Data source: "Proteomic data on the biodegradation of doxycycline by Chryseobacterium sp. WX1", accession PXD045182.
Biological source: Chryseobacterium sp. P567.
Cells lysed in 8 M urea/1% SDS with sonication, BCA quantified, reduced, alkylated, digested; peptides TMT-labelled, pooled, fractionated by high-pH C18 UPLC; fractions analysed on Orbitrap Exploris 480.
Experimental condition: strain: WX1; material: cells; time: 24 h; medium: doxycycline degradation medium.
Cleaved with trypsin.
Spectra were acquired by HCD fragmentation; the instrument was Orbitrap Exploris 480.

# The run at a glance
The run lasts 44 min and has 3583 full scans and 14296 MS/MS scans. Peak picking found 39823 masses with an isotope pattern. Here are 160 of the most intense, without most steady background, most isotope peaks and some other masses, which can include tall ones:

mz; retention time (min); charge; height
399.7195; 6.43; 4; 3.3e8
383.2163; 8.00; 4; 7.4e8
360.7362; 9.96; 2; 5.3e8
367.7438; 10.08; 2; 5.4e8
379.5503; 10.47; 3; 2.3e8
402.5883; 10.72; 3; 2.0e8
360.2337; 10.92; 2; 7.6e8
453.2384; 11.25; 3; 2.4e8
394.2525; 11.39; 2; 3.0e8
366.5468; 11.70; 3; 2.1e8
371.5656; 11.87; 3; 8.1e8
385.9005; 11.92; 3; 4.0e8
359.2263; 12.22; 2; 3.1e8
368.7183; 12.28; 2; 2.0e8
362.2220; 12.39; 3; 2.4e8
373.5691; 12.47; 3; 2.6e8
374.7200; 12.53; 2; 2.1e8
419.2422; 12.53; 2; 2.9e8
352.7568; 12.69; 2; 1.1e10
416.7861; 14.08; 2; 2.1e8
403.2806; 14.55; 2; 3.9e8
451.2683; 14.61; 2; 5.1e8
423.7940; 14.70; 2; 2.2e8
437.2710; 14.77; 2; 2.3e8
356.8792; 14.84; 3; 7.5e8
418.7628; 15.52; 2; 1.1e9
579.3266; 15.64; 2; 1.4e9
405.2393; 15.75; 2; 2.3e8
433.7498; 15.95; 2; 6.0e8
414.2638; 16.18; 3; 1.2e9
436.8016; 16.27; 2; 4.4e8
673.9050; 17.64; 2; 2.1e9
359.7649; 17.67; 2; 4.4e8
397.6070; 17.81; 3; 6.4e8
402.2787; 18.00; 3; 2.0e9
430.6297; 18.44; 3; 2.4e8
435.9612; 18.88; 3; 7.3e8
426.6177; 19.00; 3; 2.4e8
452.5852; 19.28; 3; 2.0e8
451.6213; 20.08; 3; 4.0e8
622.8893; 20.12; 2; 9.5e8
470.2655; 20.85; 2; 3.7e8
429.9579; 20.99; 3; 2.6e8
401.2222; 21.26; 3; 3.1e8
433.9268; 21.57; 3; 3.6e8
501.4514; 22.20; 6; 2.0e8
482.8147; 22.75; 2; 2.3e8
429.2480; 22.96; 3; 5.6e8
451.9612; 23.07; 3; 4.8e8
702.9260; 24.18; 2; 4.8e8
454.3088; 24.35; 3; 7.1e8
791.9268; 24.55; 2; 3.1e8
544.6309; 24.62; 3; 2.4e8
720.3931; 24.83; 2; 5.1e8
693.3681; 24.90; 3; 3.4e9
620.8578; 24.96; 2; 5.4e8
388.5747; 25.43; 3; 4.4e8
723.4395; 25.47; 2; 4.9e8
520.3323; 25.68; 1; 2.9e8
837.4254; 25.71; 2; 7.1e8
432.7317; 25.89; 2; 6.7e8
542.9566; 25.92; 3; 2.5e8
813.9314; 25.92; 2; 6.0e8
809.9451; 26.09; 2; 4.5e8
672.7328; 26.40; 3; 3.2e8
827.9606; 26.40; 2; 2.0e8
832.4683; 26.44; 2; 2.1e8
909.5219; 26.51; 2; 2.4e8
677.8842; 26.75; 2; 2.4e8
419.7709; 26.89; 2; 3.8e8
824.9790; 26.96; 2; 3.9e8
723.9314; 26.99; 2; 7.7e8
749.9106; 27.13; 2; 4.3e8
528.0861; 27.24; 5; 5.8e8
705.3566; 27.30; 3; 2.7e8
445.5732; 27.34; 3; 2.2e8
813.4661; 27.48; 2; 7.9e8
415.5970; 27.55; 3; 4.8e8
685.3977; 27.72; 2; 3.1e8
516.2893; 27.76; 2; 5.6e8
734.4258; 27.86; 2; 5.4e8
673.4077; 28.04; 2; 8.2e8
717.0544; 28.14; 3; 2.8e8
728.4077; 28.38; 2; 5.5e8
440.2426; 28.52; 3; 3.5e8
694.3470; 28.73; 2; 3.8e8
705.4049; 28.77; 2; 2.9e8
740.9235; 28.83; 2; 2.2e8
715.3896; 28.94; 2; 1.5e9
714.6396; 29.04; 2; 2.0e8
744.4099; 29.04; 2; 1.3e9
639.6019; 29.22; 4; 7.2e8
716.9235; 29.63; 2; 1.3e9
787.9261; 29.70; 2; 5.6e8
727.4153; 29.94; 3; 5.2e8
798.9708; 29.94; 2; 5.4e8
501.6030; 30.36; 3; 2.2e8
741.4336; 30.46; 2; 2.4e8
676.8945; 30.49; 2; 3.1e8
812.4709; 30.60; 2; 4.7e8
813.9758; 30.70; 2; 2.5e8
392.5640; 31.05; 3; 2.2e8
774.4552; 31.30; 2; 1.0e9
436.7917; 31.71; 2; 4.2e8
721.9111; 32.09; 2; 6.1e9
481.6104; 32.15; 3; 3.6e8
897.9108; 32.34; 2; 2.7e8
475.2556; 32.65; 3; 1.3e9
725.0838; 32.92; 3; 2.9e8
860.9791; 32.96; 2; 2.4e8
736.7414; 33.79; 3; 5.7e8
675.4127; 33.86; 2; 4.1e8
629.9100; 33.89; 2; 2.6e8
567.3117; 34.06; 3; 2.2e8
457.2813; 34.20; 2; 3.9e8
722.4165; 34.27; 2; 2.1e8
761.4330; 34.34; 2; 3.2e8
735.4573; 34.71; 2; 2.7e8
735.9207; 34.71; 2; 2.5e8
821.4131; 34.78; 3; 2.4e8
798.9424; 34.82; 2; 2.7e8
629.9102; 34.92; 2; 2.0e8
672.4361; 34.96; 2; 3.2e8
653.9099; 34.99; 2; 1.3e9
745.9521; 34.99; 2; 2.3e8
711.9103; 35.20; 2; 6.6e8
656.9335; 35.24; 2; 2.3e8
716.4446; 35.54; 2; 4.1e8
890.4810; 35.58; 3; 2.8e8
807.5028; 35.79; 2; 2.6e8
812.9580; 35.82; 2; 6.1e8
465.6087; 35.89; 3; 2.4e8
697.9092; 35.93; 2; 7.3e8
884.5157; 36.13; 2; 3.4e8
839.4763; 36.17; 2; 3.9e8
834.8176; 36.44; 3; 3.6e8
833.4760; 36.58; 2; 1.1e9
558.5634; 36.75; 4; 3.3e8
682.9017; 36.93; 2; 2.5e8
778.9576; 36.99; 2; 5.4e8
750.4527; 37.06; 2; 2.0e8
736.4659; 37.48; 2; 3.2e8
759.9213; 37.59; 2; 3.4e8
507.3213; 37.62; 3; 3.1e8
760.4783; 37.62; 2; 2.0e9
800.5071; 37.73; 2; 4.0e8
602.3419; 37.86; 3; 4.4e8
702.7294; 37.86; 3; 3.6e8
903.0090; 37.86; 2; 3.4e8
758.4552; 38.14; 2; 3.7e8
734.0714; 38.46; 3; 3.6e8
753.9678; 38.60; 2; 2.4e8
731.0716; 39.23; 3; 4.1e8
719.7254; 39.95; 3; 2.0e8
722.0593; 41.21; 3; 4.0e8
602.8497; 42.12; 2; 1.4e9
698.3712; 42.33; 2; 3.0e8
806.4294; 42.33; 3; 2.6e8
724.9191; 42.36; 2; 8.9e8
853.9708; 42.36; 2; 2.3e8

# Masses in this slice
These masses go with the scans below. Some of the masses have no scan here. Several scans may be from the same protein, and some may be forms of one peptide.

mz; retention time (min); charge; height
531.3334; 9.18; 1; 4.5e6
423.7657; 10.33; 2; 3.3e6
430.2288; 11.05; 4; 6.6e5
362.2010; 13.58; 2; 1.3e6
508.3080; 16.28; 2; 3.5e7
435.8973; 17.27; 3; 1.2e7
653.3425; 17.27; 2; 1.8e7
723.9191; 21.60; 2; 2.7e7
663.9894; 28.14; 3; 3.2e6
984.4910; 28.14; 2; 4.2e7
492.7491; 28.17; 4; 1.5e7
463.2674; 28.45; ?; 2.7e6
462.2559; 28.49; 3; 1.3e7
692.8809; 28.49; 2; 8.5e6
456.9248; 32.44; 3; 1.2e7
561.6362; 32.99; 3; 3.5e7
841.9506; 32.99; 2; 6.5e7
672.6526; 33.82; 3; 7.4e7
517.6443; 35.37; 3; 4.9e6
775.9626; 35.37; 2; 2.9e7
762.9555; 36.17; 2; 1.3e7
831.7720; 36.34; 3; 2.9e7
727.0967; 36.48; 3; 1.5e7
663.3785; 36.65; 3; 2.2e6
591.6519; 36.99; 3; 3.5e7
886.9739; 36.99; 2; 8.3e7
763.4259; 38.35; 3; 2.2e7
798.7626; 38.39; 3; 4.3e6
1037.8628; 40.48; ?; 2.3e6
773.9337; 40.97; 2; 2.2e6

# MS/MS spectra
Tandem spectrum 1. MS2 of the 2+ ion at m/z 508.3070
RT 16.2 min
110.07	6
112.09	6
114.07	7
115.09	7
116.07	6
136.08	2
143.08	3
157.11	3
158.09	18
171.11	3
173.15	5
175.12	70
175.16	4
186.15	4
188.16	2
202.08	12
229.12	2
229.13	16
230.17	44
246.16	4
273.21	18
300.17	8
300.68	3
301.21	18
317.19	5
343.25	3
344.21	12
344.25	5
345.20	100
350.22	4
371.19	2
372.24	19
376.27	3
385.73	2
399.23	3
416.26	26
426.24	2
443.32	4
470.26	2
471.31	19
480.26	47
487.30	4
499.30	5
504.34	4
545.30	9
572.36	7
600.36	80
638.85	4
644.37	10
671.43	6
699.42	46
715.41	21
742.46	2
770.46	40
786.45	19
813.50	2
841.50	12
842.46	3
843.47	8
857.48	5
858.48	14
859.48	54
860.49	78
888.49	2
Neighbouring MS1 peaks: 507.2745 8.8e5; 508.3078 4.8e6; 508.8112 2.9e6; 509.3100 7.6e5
Potential peptides:
* [TMT6plex]-AAVEVAAR	very strong, 99%
From: Catalase-peroxidase (katG, A0A411DK29, Chryseobacterium indologenes)
Annotated peaks: 112.09 [immonium R-17], 115.09 [int. AA-28], 143.08 [int. AA], 157.11 [y1-18], 158.09 [y1-17], 171.11 [int. AV], 175.12 [y1], 229.12 [int. VE], 229.13 [y2-17], 230.17 [whole tag], 246.16 [y2], 273.21 [a1], 300.17 [y3-17], 301.21 [b1], 317.19 [y3], 344.25 [a2], 371.19 [int. EVAA], 372.24 [b2], 399.23 [y4-17], 416.26 [y4], 443.32 [a3], 471.31 [b3], 499.30 [p-18^2+], 545.30 [y5], 572.36 [a4], 600.36 [b4], 644.37 [y6], 671.43 [a5], 699.42 [b5], 715.41 [y7], 742.46 [a6], 770.46 [b6], 813.50 [a7], 841.50 [b7]

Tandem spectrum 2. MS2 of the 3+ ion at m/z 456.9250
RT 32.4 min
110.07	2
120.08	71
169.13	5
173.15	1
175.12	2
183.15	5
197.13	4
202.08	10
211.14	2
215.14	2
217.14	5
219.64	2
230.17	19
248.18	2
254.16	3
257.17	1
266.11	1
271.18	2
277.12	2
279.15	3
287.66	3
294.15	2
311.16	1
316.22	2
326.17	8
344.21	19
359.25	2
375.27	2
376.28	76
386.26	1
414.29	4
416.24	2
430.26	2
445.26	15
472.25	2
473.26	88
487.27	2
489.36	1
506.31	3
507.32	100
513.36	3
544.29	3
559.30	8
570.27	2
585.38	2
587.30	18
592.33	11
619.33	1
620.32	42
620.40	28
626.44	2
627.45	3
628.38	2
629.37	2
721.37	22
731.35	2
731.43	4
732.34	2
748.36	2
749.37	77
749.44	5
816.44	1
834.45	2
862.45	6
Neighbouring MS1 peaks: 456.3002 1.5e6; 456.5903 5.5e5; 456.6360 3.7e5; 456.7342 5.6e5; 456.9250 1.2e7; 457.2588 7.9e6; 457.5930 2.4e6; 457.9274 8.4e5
Potential peptides:
* [TMT6plex]-NEFEIMK[TMT6plex]	very strong, 98%
From: a variant or close relative of 3-phosphoglycerate dehydrogenase (EU348_09225, A0A411DM41, Chryseobacterium indologenes)
Annotated peaks: 120.08 [immonium F], 230.17 [whole tag], 254.16 [y2^2+], 277.12 [int. EF], 316.22 [a1], 344.21 [b1], 359.25 [y1-17], 376.28 [y1], 445.26 [a2], 473.26 [b2], 507.32 [y2], 592.33 [a3], 620.32 [b3], 620.40 [y3], 721.37 [a4], 731.35 [b4-18], 731.43 [y4-18], 732.34 [b4-17], 749.37 [b4], 749.44 [y4], 834.45 [a5], 862.45 [b5]

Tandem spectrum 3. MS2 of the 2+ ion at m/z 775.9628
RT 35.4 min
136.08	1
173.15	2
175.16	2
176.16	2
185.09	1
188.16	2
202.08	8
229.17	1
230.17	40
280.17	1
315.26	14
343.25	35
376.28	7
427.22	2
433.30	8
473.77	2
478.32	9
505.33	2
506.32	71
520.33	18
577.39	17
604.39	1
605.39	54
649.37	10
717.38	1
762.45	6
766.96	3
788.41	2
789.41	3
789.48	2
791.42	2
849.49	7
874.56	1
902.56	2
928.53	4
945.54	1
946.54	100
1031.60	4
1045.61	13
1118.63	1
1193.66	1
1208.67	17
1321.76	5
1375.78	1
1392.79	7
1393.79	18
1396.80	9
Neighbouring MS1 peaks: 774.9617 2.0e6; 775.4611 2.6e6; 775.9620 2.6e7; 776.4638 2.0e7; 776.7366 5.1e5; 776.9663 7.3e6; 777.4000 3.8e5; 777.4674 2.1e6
Potential peptides:
* [TMT6plex]-LYVPSLESGK[TMT6plex]	very strong, 99%
From: beta-N-acetylhexosaminidase (EG352_17800, A0AAD1DW46, Chryseobacterium indologenes)
Annotated peaks: 136.08 [immonium Y], 185.09 [int. PS], 230.17 [whole tag], 315.26 [a1], 343.25 [b1], 376.28 [y1], 427.22 [int. PSLE], 433.30 [y2], 473.77 [y7^2+], 478.32 [a2], 506.32 [b2], 520.33 [y3], 577.39 [a3], 605.39 [b3], 649.37 [y4], 762.45 [y5], 766.96 [p-18^2+], 849.49 [y6], 874.56 [a6], 902.56 [b6], 928.53 [y7-18], 946.54 [y7], 1031.60 [b7], 1045.61 [y8], 1118.63 [b8], 1208.67 [y9]

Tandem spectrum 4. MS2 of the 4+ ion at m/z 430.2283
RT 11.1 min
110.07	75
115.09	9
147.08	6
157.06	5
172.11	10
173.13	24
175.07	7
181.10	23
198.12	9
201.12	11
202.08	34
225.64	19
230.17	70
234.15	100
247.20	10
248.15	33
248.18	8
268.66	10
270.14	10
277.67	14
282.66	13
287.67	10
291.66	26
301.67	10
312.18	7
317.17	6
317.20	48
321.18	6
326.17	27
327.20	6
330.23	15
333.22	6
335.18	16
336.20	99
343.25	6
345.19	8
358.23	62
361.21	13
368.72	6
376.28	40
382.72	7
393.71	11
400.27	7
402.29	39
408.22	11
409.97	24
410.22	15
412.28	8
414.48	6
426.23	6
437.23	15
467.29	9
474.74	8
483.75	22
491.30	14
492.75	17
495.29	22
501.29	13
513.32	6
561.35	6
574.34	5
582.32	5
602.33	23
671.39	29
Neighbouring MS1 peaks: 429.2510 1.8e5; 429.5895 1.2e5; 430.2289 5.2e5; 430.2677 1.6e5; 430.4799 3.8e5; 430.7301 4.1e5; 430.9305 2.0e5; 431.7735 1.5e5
Potential peptides:
* [TMT6plex]-QHSSLSNPM[Oxidation]DK[TMT6plex]	weak, 45%
From: a variant or close relative of Catalase-peroxidase (katG, A0A411DK29, Chryseobacterium indologenes), if the peptide is right
Annotated peaks: 110.07 [immonium H], 230.17 [whole tag], 248.15 [b2^2+], 282.66 [b3-18^2+], 291.66 [b3^2+], 326.17 [b4-18^2+], 330.23 [a1], 335.18 [b4^2+], 358.23 [b1], 376.28 [y1], 382.72 [b5-18^2+], 426.23 [b6-18^2+], 467.29 [a2], 483.75 [b7-17^2+], 491.30 [y2], 495.29 [b2], 574.34 [y3-64], 582.32 [b3], 671.39 [y4-64]

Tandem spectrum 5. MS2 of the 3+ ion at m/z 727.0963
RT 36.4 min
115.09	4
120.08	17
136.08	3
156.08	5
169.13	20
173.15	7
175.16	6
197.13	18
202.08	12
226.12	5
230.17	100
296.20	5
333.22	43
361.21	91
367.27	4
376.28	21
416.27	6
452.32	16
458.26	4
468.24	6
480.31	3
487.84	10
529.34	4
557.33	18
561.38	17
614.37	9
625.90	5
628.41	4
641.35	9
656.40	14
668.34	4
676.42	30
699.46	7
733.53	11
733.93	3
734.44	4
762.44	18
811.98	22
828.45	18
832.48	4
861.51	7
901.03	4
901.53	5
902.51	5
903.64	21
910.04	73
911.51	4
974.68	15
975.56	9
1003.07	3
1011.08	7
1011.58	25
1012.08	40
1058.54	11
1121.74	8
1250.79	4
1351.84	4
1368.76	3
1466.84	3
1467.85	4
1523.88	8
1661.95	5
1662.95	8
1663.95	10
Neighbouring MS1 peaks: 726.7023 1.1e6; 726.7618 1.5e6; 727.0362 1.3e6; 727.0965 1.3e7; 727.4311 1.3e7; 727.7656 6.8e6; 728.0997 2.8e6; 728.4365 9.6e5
Potential peptides:
* [TMT6plex]-MPVVGDTEFAGLK[TMT6plex]K[TMT6plex]	very strong, 99%
From: 3-phosphoglycerate dehydrogenase (EU348_09225, A0A411DM41, Chryseobacterium indologenes)
Annotated peaks: 120.08 [immonium F], 169.13 [int. PV-28], 197.13 [int. PV], 230.17 [whole tag], 296.20 [int. PVV], 333.22 [a1], 361.21 [b1], 367.27 [y2^2+], 376.28 [y1], 452.32 [y4^2+], 458.26 [b2], 468.24 [int. PVVGD], 487.84 [y5^2+], 529.34 [a3], 557.33 [b3], 561.38 [y6^2+], 625.90 [y7^2+], 628.41 [a4], 656.40 [b4], 676.42 [y8^2+], 733.53 [y2], 733.93 [y9^2+], 734.44 [y9^2+ iso1], 762.44 [y10^2+], 811.98 [y11^2+], 828.45 [b6], 861.51 [y12^2+], 901.03 [y13-18^2+], 901.53 [y13-17^2+], 902.51 [b13^2+], 903.64 [y4], 910.04 [y13^2+], 974.68 [y5], 1058.54 [b8], 1121.74 [y6], 1250.79 [y7], 1351.84 [y8], 1523.88 [y10]

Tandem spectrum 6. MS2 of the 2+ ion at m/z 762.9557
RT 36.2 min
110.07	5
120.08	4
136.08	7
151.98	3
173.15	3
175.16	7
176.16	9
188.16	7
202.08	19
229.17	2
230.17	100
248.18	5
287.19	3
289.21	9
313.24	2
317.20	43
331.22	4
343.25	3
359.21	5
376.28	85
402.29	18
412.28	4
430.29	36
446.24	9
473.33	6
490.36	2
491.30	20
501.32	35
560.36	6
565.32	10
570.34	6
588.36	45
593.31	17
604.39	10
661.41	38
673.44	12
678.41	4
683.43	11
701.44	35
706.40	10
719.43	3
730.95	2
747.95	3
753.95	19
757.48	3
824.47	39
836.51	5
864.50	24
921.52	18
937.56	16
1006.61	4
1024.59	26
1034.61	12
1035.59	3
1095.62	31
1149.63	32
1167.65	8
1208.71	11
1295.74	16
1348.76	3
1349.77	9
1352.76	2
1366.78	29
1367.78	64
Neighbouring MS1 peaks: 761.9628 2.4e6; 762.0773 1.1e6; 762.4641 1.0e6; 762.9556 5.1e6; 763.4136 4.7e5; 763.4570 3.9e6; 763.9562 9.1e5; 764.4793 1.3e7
Potential peptides:
* [TMT6plex]-SIASLYGLDK[TMT6plex]	very strong, 99%
From: LysM domain-containing protein (EU348_04365, A0A411DJ78, Chryseobacterium indologenes)
Annotated peaks: 136.08 [immonium Y], 230.17 [whole tag], 289.21 [a1], 317.20 [b1], 376.28 [y1], 402.29 [a2], 412.28 [b2-18], 430.29 [b2], 473.33 [a3], 491.30 [y2], 501.32 [b3], 560.36 [a4], 570.34 [b4-18], 588.36 [b4], 604.39 [y3], 661.41 [y4], 673.44 [a5], 683.43 [b5-18], 701.44 [b5], 753.95 [p-18^2+], 824.47 [y5], 836.51 [a6], 864.50 [b6], 921.52 [b7], 937.56 [y6], 1006.61 [a8], 1024.59 [y7], 1034.61 [b8], 1095.62 [y8], 1149.63 [b9], 1208.71 [y9]

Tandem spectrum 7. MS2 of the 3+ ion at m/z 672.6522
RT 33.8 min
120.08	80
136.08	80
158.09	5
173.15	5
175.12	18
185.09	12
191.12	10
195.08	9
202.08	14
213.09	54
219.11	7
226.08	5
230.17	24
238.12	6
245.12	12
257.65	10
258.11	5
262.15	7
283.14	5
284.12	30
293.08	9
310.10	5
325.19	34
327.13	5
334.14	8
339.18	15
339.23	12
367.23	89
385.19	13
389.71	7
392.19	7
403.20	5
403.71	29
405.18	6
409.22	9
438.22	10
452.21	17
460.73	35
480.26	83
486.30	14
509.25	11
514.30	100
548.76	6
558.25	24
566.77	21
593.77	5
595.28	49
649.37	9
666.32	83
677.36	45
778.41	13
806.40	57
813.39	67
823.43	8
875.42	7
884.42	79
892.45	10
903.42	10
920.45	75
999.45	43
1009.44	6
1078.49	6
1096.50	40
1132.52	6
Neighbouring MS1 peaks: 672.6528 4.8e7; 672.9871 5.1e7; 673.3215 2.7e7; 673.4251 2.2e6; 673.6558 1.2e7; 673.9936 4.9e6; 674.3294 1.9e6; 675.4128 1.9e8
Potential peptides:
* [TMT6plex]-HFYENPDAFADAFSR	very strong, 99%
From: a variant or close relative of Catalase-peroxidase (katG, A0A411DK29, Chryseobacterium indologenes)
Annotated peaks: 120.08 [immonium F], 136.08 [immonium Y], 158.09 [y1-17], 175.12 [y1], 185.09 [int. PD-28], 191.12 [int. AF-28], 213.09 [int. PD], 219.11 [int. AF], 230.17 [whole tag], 245.12 [y2-17], 257.65 [b2^2+], 258.11 [int. ADA], 262.15 [y2], 284.12 [int. PDA], 327.13 [int. NPD], 334.14 [int. DAF], 339.18 [b3^2+], 339.23 [a1], 367.23 [b1], 392.19 [y3-17], 403.71 [b4^2+], 405.18 [int. DAFA], 409.22 [y3], 452.21 [b5-17^2+], 460.73 [b5^2+], 480.26 [y4], 486.30 [a2], 509.25 [b6^2+], 514.30 [b2], 548.76 [y10^2+], 558.25 [b7-17^2+], 566.77 [b7^2+], 593.77 [b8-17^2+], 595.28 [y5], 649.37 [a3], 666.32 [y6], 677.36 [b3], 778.41 [a4], 806.40 [b4], 813.39 [y7], 884.42 [y8], 892.45 [a5], 903.42 [b5-17], 920.45 [b5], 999.45 [y9], 1078.49 [y10-18], 1096.50 [y10], 1132.52 [b7]

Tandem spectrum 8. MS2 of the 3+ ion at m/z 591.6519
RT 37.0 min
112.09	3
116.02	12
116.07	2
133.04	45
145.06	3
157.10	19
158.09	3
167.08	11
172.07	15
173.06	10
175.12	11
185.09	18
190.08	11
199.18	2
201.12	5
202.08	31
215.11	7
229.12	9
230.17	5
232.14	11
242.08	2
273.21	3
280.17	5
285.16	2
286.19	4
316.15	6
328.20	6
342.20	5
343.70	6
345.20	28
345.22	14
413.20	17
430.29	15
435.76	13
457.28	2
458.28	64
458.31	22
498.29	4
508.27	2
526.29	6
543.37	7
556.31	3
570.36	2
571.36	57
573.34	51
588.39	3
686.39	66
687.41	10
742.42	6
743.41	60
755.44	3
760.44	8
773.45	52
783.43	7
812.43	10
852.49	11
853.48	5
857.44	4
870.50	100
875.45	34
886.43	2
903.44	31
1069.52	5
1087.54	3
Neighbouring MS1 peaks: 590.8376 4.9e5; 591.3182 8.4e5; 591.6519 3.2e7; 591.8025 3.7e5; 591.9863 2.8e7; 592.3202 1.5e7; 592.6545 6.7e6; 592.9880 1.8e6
Potential peptides:
* [TMT6plex]-DIIDGC[Carbamidomethyl]PSIDIIGR	very strong, 99%
From: 3-phosphoglycerate dehydrogenase (EU348_09225, A0A411DM41, Chryseobacterium indologenes)
Annotated peaks: 112.09 [immonium R-17], 133.04 [immonium C(cam)], 145.06 [int. DG-28], 157.10 [int. PS-28], 158.09 [y1-17], 167.08 [int. PS-18], 173.06 [int. DG], 175.12 [y1], 185.09 [int. PS], 201.12 [int. SI], 215.11 [y2-17], 229.12 [int. ID], 230.17 [whole tag], 232.14 [y2], 316.15 [int. SID], 328.20 [y3-17], 342.20 [int. IID], 345.20 [b1], 345.22 [y3], 413.20 [int. PSID], 430.29 [a2], 435.76 [y8^2+], 458.28 [b2], 458.31 [y4], 526.29 [int. PSIDI], 543.37 [a3], 556.31 [y5-17], 571.36 [b3], 573.34 [y5], 686.39 [b4], 743.41 [b5], 755.44 [y7-18], 773.45 [y7], 852.49 [y8-18], 853.48 [y8-17], 870.50 [y8], 875.45 [a6], 903.44 [b6], 1069.52 [b8-18], 1087.54 [b8]

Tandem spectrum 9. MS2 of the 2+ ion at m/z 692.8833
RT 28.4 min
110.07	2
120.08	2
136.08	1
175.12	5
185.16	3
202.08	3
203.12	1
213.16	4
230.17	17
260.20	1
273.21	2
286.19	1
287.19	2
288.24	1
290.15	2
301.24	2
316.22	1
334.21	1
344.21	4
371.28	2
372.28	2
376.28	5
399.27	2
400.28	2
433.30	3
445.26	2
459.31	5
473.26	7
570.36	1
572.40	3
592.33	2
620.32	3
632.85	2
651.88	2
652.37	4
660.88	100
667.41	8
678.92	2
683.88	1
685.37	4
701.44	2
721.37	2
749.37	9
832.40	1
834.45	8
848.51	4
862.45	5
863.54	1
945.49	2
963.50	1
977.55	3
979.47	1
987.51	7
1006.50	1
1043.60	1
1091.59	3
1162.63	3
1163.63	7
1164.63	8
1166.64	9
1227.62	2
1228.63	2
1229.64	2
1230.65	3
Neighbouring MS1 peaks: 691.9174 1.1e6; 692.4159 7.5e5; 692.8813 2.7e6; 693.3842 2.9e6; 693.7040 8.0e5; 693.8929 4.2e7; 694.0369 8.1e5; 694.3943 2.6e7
Relative to scan 2, the neutral mass is about 16.00 Da heavier. Recurring here: scan 2's b1, b2, b3, b4, b5 and y1.
Potential peptides:
* [TMT6plex]-NEFEIM[Oxidation]K[TMT6plex]	strong, 90%
From: a variant or close relative of 3-phosphoglycerate dehydrogenase (EU348_09225, A0A411DM41, Chryseobacterium indologenes)
Annotated peaks: 120.08 [immonium F], 230.17 [whole tag], 316.22 [a1], 344.21 [b1], 376.28 [y1], 445.26 [a2], 459.31 [y2-64], 473.26 [b2], 572.40 [y3-64], 592.33 [a3], 620.32 [b3], 660.88 [p-64^2+], 683.88 [p-18^2+], 701.44 [y4-64], 721.37 [a4], 749.37 [b4], 834.45 [a5], 848.51 [y5-64], 862.45 [b5], 945.49 [b6-64], 977.55 [y6-64]

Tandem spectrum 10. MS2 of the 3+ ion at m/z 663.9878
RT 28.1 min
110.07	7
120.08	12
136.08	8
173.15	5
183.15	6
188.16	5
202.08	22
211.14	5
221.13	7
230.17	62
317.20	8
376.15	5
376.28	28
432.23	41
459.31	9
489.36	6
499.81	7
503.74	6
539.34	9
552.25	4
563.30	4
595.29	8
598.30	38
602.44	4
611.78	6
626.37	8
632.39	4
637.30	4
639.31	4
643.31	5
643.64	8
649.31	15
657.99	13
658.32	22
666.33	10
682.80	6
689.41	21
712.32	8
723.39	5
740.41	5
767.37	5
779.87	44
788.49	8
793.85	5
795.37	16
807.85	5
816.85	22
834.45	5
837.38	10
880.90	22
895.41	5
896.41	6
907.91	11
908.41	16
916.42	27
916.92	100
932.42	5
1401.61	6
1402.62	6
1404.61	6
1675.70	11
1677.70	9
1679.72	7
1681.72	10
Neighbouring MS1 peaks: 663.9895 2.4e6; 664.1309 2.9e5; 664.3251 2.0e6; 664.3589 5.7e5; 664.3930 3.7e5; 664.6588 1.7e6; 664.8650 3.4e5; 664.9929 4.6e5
Potential peptides: no reliable match

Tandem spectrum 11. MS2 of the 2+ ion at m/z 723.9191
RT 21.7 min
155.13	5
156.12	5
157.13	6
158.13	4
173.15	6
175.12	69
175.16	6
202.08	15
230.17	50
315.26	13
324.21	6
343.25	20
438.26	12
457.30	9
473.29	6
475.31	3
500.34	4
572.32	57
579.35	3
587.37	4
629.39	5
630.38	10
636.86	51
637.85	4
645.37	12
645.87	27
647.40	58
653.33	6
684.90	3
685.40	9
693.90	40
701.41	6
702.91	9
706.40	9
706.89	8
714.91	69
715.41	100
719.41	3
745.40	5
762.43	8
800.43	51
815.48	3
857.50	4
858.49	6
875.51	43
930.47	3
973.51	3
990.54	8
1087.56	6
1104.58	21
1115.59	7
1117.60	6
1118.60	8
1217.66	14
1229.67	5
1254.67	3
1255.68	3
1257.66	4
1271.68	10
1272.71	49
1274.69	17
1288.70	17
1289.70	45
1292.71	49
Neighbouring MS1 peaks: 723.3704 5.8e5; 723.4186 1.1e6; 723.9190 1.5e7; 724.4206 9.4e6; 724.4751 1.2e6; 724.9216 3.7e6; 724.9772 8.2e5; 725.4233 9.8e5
Potential peptides:
* [TMT6plex]-LNDIDK[TMT6plex]DR	very strong, 99%
From: DUF4136 domain-containing protein (EG352_09660, A0A1Z3W945, Chryseobacterium indologenes)
Annotated peaks: 175.12 [y1], 230.17 [whole tag], 315.26 [a1], 343.25 [b1], 438.26 [y5^2+], 457.30 [b2], 473.29 [int. DK[TMT6plex]], 572.32 [b3], 579.35 [b6^2+], 629.39 [y3-18], 630.38 [y3-17], 636.86 [b7^2+], 647.40 [y3], 685.40 [b4], 701.41 [int. DIDK[TMT6plex]], 714.91 [p-18^2+], 715.41 [p-17^2+], 745.40 [y4-17], 762.43 [y4], 800.43 [b5], 857.50 [y5-18], 858.49 [y5-17], 875.51 [y5], 973.51 [y6-17], 990.54 [y6], 1087.56 [y7-17], 1104.58 [y7], 1272.71 [b7]

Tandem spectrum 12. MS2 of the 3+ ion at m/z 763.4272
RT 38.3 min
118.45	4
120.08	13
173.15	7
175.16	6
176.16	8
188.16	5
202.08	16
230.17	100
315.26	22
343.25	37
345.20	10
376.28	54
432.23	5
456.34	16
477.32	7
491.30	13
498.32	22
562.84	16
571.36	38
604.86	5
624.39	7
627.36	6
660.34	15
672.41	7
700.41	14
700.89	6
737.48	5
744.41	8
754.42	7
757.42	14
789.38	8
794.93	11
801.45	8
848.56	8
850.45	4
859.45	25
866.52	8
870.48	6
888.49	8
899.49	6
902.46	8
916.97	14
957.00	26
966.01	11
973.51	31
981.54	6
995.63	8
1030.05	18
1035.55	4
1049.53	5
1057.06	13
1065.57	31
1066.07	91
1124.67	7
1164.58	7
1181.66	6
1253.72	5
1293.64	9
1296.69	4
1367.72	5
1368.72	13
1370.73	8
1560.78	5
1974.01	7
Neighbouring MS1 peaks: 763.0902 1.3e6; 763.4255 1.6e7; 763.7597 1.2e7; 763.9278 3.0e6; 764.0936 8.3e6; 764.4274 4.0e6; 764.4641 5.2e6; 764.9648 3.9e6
Potential peptides:
* [TMT6plex]-ILDETSFEEFK[TMT6plex]DK[TMT6plex]	very strong, 99%
From: tRNA (Adenosine(37)-N6)-threonylcarbamoyltransferase complex dimerization subunit type 1 TsaB (tsaB, A0A411DS37, Chryseobacterium indologenes)
Annotated peaks: 120.08 [immonium F], 230.17 [whole tag], 315.26 [a1], 343.25 [b1], 376.28 [y1], 456.34 [b2], 491.30 [y2], 498.32 [y4^2+], 562.84 [y5^2+], 571.36 [b3], 627.36 [y6^2+], 672.41 [a4], 700.41 [b4], 700.89 [y7^2+], 744.41 [y8^2+], 757.42 [p-18^3+], 794.93 [y9^2+], 801.45 [b5], 848.56 [y3], 850.45 [y10-18^2+], 859.45 [y10^2+], 870.48 [b6-18], 888.49 [b6], 899.49 [b11^2+], 916.97 [y11^2+], 957.00 [b12^2+], 973.51 [y12^2+], 995.63 [y4], 1035.55 [b7], 1124.67 [y5], 1253.72 [y6], 1293.64 [b9]

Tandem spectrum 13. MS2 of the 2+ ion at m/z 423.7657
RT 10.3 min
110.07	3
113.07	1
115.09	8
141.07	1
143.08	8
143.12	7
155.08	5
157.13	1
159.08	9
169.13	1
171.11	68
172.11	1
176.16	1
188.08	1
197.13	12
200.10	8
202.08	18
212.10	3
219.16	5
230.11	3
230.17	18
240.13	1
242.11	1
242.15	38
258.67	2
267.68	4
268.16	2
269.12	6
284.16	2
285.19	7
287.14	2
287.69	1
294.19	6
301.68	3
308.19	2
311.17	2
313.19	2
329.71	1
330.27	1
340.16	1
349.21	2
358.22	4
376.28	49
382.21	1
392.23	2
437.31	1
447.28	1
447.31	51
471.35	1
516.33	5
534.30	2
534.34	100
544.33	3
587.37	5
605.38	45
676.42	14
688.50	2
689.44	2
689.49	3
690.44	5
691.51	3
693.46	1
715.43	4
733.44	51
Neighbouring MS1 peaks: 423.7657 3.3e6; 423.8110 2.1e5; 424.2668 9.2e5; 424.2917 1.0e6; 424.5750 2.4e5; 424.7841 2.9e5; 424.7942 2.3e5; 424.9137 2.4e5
Potential peptides:
* IGAASAK[TMT6plex]	strong, 90%
* LGAASAK[TMT6plex]	very weak, 10%
The sequence fits with Ile and with Leu.
From: tRNA (Adenosine(37)-N6)-threonylcarbamoyltransferase complex dimerization subunit type 1 TsaB (tsaB, A0A411DS37, Chryseobacterium indologenes)
Annotated peaks (best match): 115.09 [int. AA-28], 141.07 [int. AS-18], 143.08 [int. AA], 143.12 [a2], 159.08 [int. AS], 171.11 [b2], 200.10 [int. GAA], 212.10 [int. AAS-18], 230.11 [int. AAS], 230.17 [whole tag], 242.15 [b3], 285.19 [a4], 287.14 [int. GAAS], 294.19 [y4-18^2+], 313.19 [b4], 329.71 [y5-18^2+], 358.22 [y6-18^2+], 376.28 [y1], 382.21 [b5-18], 447.31 [y2], 516.33 [y3-18], 534.34 [y3], 587.37 [y4-18], 605.38 [y4], 676.42 [y5], 715.43 [y6-18], 733.44 [y6]

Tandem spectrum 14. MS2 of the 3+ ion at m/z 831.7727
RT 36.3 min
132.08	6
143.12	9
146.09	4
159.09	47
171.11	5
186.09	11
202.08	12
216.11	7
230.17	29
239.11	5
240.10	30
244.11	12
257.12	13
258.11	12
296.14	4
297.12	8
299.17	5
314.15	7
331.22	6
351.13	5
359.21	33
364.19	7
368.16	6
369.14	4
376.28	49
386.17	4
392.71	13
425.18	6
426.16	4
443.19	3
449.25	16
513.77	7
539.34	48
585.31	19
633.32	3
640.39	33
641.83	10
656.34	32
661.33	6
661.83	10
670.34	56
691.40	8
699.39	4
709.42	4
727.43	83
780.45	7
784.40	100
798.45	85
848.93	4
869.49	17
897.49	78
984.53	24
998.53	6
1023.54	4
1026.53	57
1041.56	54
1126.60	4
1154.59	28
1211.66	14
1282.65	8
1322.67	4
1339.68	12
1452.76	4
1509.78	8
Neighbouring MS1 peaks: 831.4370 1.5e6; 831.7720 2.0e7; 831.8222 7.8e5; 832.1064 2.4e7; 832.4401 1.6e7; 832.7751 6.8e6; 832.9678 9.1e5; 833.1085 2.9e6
Potential peptides:
* [TMT6plex]-EPE[Methyl]GAGIEQQGLGWASTYK[TMT6plex]	very weak, 35%
From: Catalase-peroxidase (katG, A0A411DK29, Chryseobacterium indologenes), if the peptide is right
Annotated peaks: 143.12 [int. GI-28], 159.09 [immonium W], 171.11 [int. GI], 186.09 [int. QG], 216.11 [int. GW-28], 230.17 [whole tag], 240.10 [int. EQ-18], 244.11 [int. GW], 257.12 [int. QQ], 258.11 [int. EQ], 299.17 [int. QGL], 314.15 [int. QQG], 331.22 [a1], 359.21 [b1], 368.16 [int. EQQ-18], 376.28 [y1], 386.17 [int. EQQ], 443.19 [int. EQQG], 539.34 [y2], 640.39 [y3], 656.34 [b4], 727.43 [y4], 780.45 [y5-18], 784.40 [b6], 798.45 [y5], 869.49 [a7], 897.49 [b7], 984.53 [y6], 998.53 [a8], 1023.54 [y7-18], 1026.53 [b8], 1041.56 [y7], 1126.60 [a9], 1154.59 [b9], 1211.66 [y9], 1282.65 [b10], 1339.68 [b11], 1452.76 [b12], 1509.78 [b13]

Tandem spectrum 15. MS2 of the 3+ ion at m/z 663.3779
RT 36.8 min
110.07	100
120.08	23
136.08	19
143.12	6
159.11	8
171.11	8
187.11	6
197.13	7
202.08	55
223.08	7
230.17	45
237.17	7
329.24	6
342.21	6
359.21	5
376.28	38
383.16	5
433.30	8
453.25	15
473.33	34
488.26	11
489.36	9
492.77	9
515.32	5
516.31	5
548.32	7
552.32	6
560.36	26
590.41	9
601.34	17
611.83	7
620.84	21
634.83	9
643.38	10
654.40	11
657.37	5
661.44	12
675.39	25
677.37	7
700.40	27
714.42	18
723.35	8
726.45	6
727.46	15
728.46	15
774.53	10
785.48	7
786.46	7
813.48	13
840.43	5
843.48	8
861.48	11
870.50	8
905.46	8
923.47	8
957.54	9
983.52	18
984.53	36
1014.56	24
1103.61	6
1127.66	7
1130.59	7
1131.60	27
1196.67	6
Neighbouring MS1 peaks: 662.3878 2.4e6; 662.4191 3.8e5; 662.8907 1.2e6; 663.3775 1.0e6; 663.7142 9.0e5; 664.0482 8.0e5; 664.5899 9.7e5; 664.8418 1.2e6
Potential peptides:
* [TMT6plex]-VWQGIGSGISVDSPK[TMT6plex]	very strong, 99%
From: DUF4136 domain-containing protein (EG352_09660, A0A1Z3W945, Chryseobacterium indologenes)
Annotated peaks: 230.17 [whole tag], 237.17 [y2^2+], 329.24 [b1], 376.28 [y1], 473.33 [y2], 515.32 [b2], 560.36 [y3], 643.38 [b3], 657.37 [p-18^3+], 675.39 [y4], 700.40 [b4], 813.48 [b5], 843.48 [y6-18], 861.48 [y6], 870.50 [b6], 957.54 [b7], 1014.56 [b8]

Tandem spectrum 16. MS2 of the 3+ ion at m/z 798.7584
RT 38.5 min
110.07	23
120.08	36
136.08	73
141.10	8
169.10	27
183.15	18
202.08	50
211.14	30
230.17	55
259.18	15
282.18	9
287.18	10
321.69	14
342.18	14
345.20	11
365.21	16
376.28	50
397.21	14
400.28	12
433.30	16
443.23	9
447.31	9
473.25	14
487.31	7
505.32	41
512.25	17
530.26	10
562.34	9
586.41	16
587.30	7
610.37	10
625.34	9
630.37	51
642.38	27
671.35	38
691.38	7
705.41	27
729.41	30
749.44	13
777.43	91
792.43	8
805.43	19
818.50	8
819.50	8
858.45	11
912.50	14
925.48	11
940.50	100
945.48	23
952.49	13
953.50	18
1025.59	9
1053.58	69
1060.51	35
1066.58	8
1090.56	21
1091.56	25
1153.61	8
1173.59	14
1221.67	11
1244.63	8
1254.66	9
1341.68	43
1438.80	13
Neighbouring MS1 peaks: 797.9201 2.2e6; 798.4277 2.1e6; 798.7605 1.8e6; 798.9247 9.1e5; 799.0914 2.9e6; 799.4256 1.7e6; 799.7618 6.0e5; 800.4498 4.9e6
Potential peptides:
* [TMT6plex]-GITEFYLPAIDSESHEK[TMT6plex]	very strong, 99%
From: TatD family deoxyribonuclease (EU348_16930, A0A411DQW3, Chryseobacterium indologenes)
Annotated peaks: 110.07 [immonium H], 120.08 [immonium F], 136.08 [immonium Y], 141.10 [int. PA-28], 169.10 [int. PA], 183.15 [int. LP-28], 211.14 [int. LP], 230.17 [whole tag], 282.18 [int. LPA], 321.69 [y3^2+], 365.21 [y4^2+], 376.28 [y1], 397.21 [int. PAID], 400.28 [b2], 473.25 [y6^2+], 487.31 [y2-18], 505.32 [y2], 587.30 [y8^2+], 630.37 [b4], 642.38 [y3], 671.35 [y10^2+], 729.41 [y4], 749.44 [a5], 777.43 [b5], 858.45 [y5], 912.50 [a6], 940.50 [b6], 945.48 [y6], 1025.59 [a7], 1053.58 [b7], 1060.51 [y7], 1173.59 [y8], 1221.67 [b9], 1244.63 [y9], 1341.68 [y10]

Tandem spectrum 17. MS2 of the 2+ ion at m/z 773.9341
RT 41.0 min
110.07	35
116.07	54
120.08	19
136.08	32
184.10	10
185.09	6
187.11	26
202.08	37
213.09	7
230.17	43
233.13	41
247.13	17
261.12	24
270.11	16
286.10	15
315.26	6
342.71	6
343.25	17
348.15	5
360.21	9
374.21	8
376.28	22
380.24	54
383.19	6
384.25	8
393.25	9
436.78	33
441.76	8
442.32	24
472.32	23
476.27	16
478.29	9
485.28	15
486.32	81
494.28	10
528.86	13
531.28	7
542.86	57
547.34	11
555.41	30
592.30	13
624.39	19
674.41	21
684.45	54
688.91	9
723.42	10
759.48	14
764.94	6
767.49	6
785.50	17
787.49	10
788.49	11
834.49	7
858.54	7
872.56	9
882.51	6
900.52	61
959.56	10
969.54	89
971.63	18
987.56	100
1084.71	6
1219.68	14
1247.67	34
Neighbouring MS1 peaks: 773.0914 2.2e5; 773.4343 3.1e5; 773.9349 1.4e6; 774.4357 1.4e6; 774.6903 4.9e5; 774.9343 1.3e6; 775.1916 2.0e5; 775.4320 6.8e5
Potential peptides:
* [TMT6plex]-IVLETDSPYLAP	very strong, 99%
From: TatD family deoxyribonuclease (EU348_16930, A0A411DQW3, Chryseobacterium indologenes)
Annotated peaks: 116.07 [y1], 136.08 [immonium Y], 187.11 [y2], 230.17 [whole tag], 315.26 [a1], 343.25 [b1], 348.15 [int. SPY], 374.21 [int. PYL], 442.32 [b2], 555.41 [b3], 684.45 [b4], 767.49 [b5-18], 785.50 [b5], 882.51 [b6-18], 900.52 [b6], 959.56 [a7], 969.54 [b7-18], 987.56 [b7], 1219.68 [a9], 1247.67 [b9]

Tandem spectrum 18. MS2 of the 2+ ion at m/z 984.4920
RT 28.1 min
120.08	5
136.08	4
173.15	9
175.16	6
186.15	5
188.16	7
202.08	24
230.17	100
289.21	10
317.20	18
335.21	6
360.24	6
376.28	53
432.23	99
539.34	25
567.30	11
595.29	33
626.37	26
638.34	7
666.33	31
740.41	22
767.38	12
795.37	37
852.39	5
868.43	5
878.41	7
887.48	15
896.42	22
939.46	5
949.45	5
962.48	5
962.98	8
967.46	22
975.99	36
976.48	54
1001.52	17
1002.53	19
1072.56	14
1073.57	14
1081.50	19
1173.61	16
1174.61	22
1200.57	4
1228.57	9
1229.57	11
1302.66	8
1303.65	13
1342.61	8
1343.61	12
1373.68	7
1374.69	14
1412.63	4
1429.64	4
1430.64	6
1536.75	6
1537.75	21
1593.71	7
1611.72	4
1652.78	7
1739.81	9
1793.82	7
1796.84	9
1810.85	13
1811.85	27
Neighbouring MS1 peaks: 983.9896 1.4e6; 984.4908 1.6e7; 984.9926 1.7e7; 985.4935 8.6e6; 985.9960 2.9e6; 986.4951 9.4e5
Potential peptides:
* [TMT6plex]-SDYAETANFNSYK[TMT6plex]	very strong, 99%
From: DUF4136 domain-containing protein (EG352_09660, A0A1Z3W945, Chryseobacterium indologenes)
Annotated peaks: 120.08 [immonium F], 136.08 [immonium Y], 230.17 [whole tag], 289.21 [a1], 317.20 [b1], 376.28 [y1], 432.23 [b2], 539.34 [y2], 567.30 [a3], 595.29 [b3], 626.37 [y3], 638.34 [a4], 666.33 [b4], 740.41 [y4], 767.38 [a5], 795.37 [b5], 868.43 [a6], 878.41 [b6-18], 887.48 [y5], 896.42 [b6], 939.46 [a7], 949.45 [b7-18], 967.46 [b7], 975.99 [p-17^2+], 976.48 [p-17^2+ iso1], 1001.52 [y6], 1002.53 [y6 iso1], 1072.56 [y7], 1073.57 [y7 iso1], 1081.50 [b8], 1173.61 [y8], 1174.61 [y8 iso1], 1200.57 [a9], 1228.57 [b9], 1229.57 [b9 iso1], 1302.66 [y9], 1342.61 [b10], 1343.61 [b10 iso1], 1373.68 [y10], 1429.64 [b11], 1536.75 [y11]

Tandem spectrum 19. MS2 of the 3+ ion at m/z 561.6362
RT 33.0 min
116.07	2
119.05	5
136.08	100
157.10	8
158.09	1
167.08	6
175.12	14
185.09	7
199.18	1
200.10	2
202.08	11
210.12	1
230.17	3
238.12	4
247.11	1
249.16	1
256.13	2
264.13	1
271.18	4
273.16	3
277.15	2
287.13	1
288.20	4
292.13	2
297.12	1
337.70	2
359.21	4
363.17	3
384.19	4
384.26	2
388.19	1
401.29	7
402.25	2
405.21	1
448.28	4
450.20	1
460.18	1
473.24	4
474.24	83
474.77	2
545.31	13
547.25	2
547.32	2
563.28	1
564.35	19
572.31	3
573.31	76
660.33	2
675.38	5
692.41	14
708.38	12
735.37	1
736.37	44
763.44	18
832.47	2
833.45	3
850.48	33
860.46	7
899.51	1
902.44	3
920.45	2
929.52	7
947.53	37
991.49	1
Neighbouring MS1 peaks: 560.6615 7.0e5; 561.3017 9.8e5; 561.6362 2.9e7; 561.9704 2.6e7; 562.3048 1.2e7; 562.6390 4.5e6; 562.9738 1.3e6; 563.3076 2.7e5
Potential peptides:
* [TMT6plex]-EDVYPSAQYLIR	very strong, 99%
From: tRNA (Adenosine(37)-N6)-threonylcarbamoyltransferase complex dimerization subunit type 1 TsaB (tsaB, A0A411DS37, Chryseobacterium indologenes)
Annotated peaks: 136.08 [immonium Y], 157.10 [int. PS-28], 158.09 [y1-17], 167.08 [int. PS-18], 175.12 [y1], 185.09 [int. PS], 200.10 [int. AQ], 230.17 [whole tag], 238.12 [int. PSA-18], 249.16 [int. YL-28], 256.13 [int. PSA], 264.13 [int. QY-28], 271.18 [y2-17], 277.15 [int. YL], 287.13 [int. SAQ], 288.20 [y2], 292.13 [int. QY], 359.21 [b1], 363.17 [int. AQY], 384.19 [int. PSAQ], 384.26 [y3-17], 401.29 [y3], 405.21 [int. QYL], 450.20 [int. SAQY], 474.24 [b2], 545.31 [a3], 547.25 [int. PSAQY], 547.32 [y4-17], 564.35 [y4], 573.31 [b3], 660.33 [int. PSAQYL], 675.38 [y5-17], 692.41 [y5], 708.38 [a4], 736.37 [b4], 763.44 [y6], 832.47 [y7-18], 833.45 [y7-17], 850.48 [y7], 902.44 [b6-18], 920.45 [b6], 929.52 [y8-18], 947.53 [y8], 991.49 [b7]

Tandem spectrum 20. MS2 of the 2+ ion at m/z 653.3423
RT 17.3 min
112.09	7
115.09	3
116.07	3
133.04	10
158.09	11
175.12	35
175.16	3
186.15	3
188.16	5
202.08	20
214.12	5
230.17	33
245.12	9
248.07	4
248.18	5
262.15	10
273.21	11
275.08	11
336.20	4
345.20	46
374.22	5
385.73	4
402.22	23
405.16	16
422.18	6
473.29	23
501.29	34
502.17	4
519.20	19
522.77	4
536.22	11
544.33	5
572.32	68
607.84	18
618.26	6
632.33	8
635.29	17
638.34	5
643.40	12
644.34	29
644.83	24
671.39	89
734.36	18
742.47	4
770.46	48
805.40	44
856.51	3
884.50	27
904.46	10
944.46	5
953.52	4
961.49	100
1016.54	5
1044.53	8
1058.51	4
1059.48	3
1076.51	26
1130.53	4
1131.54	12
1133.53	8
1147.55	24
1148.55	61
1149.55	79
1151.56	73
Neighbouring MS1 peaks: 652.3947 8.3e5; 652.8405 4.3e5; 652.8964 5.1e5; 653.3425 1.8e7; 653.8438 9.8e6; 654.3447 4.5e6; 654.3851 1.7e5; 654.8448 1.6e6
Potential peptides:
* [TMT6plex]-DGVAVVNC[Carbamidomethyl]SR	very strong, 99%
From: 3-phosphoglycerate dehydrogenase (EU348_09225, A0A411DM41, Chryseobacterium indologenes)
Annotated peaks: 112.09 [immonium R-17], 133.04 [immonium C(cam)], 158.09 [y1-17], 175.12 [y1], 214.12 [int. VN], 230.17 [whole tag], 245.12 [y2-17], 248.07 [int. C[Carbamidomethyl]S], 262.15 [y2], 275.08 [int. NC[Carbamidomethyl]], 345.20 [b1], 374.22 [a2], 402.22 [b2], 405.16 [y3-17], 422.18 [y3], 473.29 [a3], 501.29 [b3], 519.20 [y4-17], 536.22 [y4], 544.33 [a4], 572.32 [b4], 618.26 [y5-17], 635.29 [y5], 643.40 [a5], 644.34 [p-18^2+], 644.83 [p-17^2+], 671.39 [b5], 734.36 [y6], 742.47 [a6], 770.46 [b6], 805.40 [y7], 856.51 [a7], 884.50 [b7], 904.46 [y8], 944.46 [y9-17], 961.49 [y9], 1016.54 [a8], 1044.53 [b8]

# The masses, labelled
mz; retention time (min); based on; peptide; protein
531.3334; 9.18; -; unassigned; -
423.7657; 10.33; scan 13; IGAASAK[TMT6plex]; tsaB
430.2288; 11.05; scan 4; [TMT6plex]-QHSSLSNPM[Oxidation]DK[TMT6plex] (only a guess); a variant or close relative of katG, if the peptide is right
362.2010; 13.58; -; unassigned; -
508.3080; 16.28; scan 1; [TMT6plex]-AAVEVAAR; katG
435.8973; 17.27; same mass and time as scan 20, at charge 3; [TMT6plex]-DGVAVVNC[Carbamidomethyl]SR; 3-phosphoglycerate dehydrogenase (A0A411DM41)
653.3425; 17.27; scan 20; [TMT6plex]-DGVAVVNC[Carbamidomethyl]SR; 3-phosphoglycerate dehydrogenase (A0A411DM41)
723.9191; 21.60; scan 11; [TMT6plex]-LNDIDK[TMT6plex]DR; DUF4136 domain-containing protein (A0A1Z3W945)
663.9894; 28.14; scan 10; unassigned; -
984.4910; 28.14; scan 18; [TMT6plex]-SDYAETANFNSYK[TMT6plex]; DUF4136 domain-containing protein (A0A1Z3W945)
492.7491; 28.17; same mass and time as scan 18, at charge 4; [TMT6plex]-SDYAETANFNSYK[TMT6plex]; DUF4136 domain-containing protein (A0A1Z3W945)
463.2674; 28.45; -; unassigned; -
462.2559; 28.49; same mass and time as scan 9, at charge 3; [TMT6plex]-NEFEIM[Oxidation]K[TMT6plex]; a variant or close relative of 3-phosphoglycerate dehydrogenase (A0A411DM41)
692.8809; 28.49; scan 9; [TMT6plex]-NEFEIM[Oxidation]K[TMT6plex]; a variant or close relative of 3-phosphoglycerate dehydrogenase (A0A411DM41)
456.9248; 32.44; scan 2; [TMT6plex]-NEFEIMK[TMT6plex]; a variant or close relative of 3-phosphoglycerate dehydrogenase (A0A411DM41)
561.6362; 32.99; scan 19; [TMT6plex]-EDVYPSAQYLIR; tsaB
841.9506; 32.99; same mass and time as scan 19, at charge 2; [TMT6plex]-EDVYPSAQYLIR; tsaB
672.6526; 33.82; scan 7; [TMT6plex]-HFYENPDAFADAFSR; a variant or close relative of katG
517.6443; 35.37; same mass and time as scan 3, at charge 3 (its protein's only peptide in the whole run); [TMT6plex]-LYVPSLESGK[TMT6plex]; beta-N-acetylhexosaminidase (A0AAD1DW46) (rests on one peptide)
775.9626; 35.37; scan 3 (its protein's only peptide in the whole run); [TMT6plex]-LYVPSLESGK[TMT6plex]; beta-N-acetylhexosaminidase (A0AAD1DW46) (rests on one peptide)
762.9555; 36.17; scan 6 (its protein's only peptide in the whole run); [TMT6plex]-SIASLYGLDK[TMT6plex]; LysM domain-containing protein (A0A411DJ78) (rests on one peptide)
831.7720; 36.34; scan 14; [TMT6plex]-EPE[Methyl]GAGIEQQGLGWASTYK[TMT6plex] (only a guess); katG, if the peptide is right
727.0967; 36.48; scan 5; [TMT6plex]-MPVVGDTEFAGLK[TMT6plex]K[TMT6plex]; 3-phosphoglycerate dehydrogenase (A0A411DM41)
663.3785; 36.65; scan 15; [TMT6plex]-VWQGIGSGISVDSPK[TMT6plex]; DUF4136 domain-containing protein (A0A1Z3W945)
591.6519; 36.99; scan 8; [TMT6plex]-DIIDGC[Carbamidomethyl]PSIDIIGR; 3-phosphoglycerate dehydrogenase (A0A411DM41)
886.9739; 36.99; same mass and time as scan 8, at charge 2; [TMT6plex]-DIIDGC[Carbamidomethyl]PSIDIIGR; 3-phosphoglycerate dehydrogenase (A0A411DM41)
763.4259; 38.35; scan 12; [TMT6plex]-ILDETSFEEFK[TMT6plex]DK[TMT6plex]; tsaB
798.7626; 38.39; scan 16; [TMT6plex]-GITEFYLPAIDSESHEK[TMT6plex]; TatD family deoxyribonuclease (A0A411DQW3)
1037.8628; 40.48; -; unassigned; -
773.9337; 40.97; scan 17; [TMT6plex]-IVLETDSPYLAP; TatD family deoxyribonuclease (A0A411DQW3)

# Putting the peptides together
- Scans 1 and 7: 2 peptides of Catalase-peroxidase (katG, A0A411DK29, Chryseobacterium indologenes) or of its close relatives. Scans 4 and 14 may belong here too.
- Scans 2, 5, 8, 9 and 20: 4 peptides of 3-phosphoglycerate dehydrogenase (EU348_09225, A0A411DM41, Chryseobacterium indologenes) or of its close relatives.
- Scans 11, 15 and 18: 3 peptides of DUF4136 domain-containing protein (EG352_09660, A0A1Z3W945, Chryseobacterium indologenes). These scans cover residues 26-38, 49-56 and 139-153 of its 175 residues.
- Scans 12, 13 and 19: 3 peptides of tRNA (Adenosine(37)-N6)-threonylcarbamoyltransferase complex dimerization subunit type 1 TsaB (tsaB, A0A411DS37, Chryseobacterium indologenes). These scans cover residues 75-81, 143-155 and 180-191 of its 226 residues.
- Scans 16 and 17: 2 peptides of TatD family deoxyribonuclease (EU348_16930, A0A411DQW3, Chryseobacterium indologenes). These scans cover residues 28-44 and 198-209 of its 253 residues.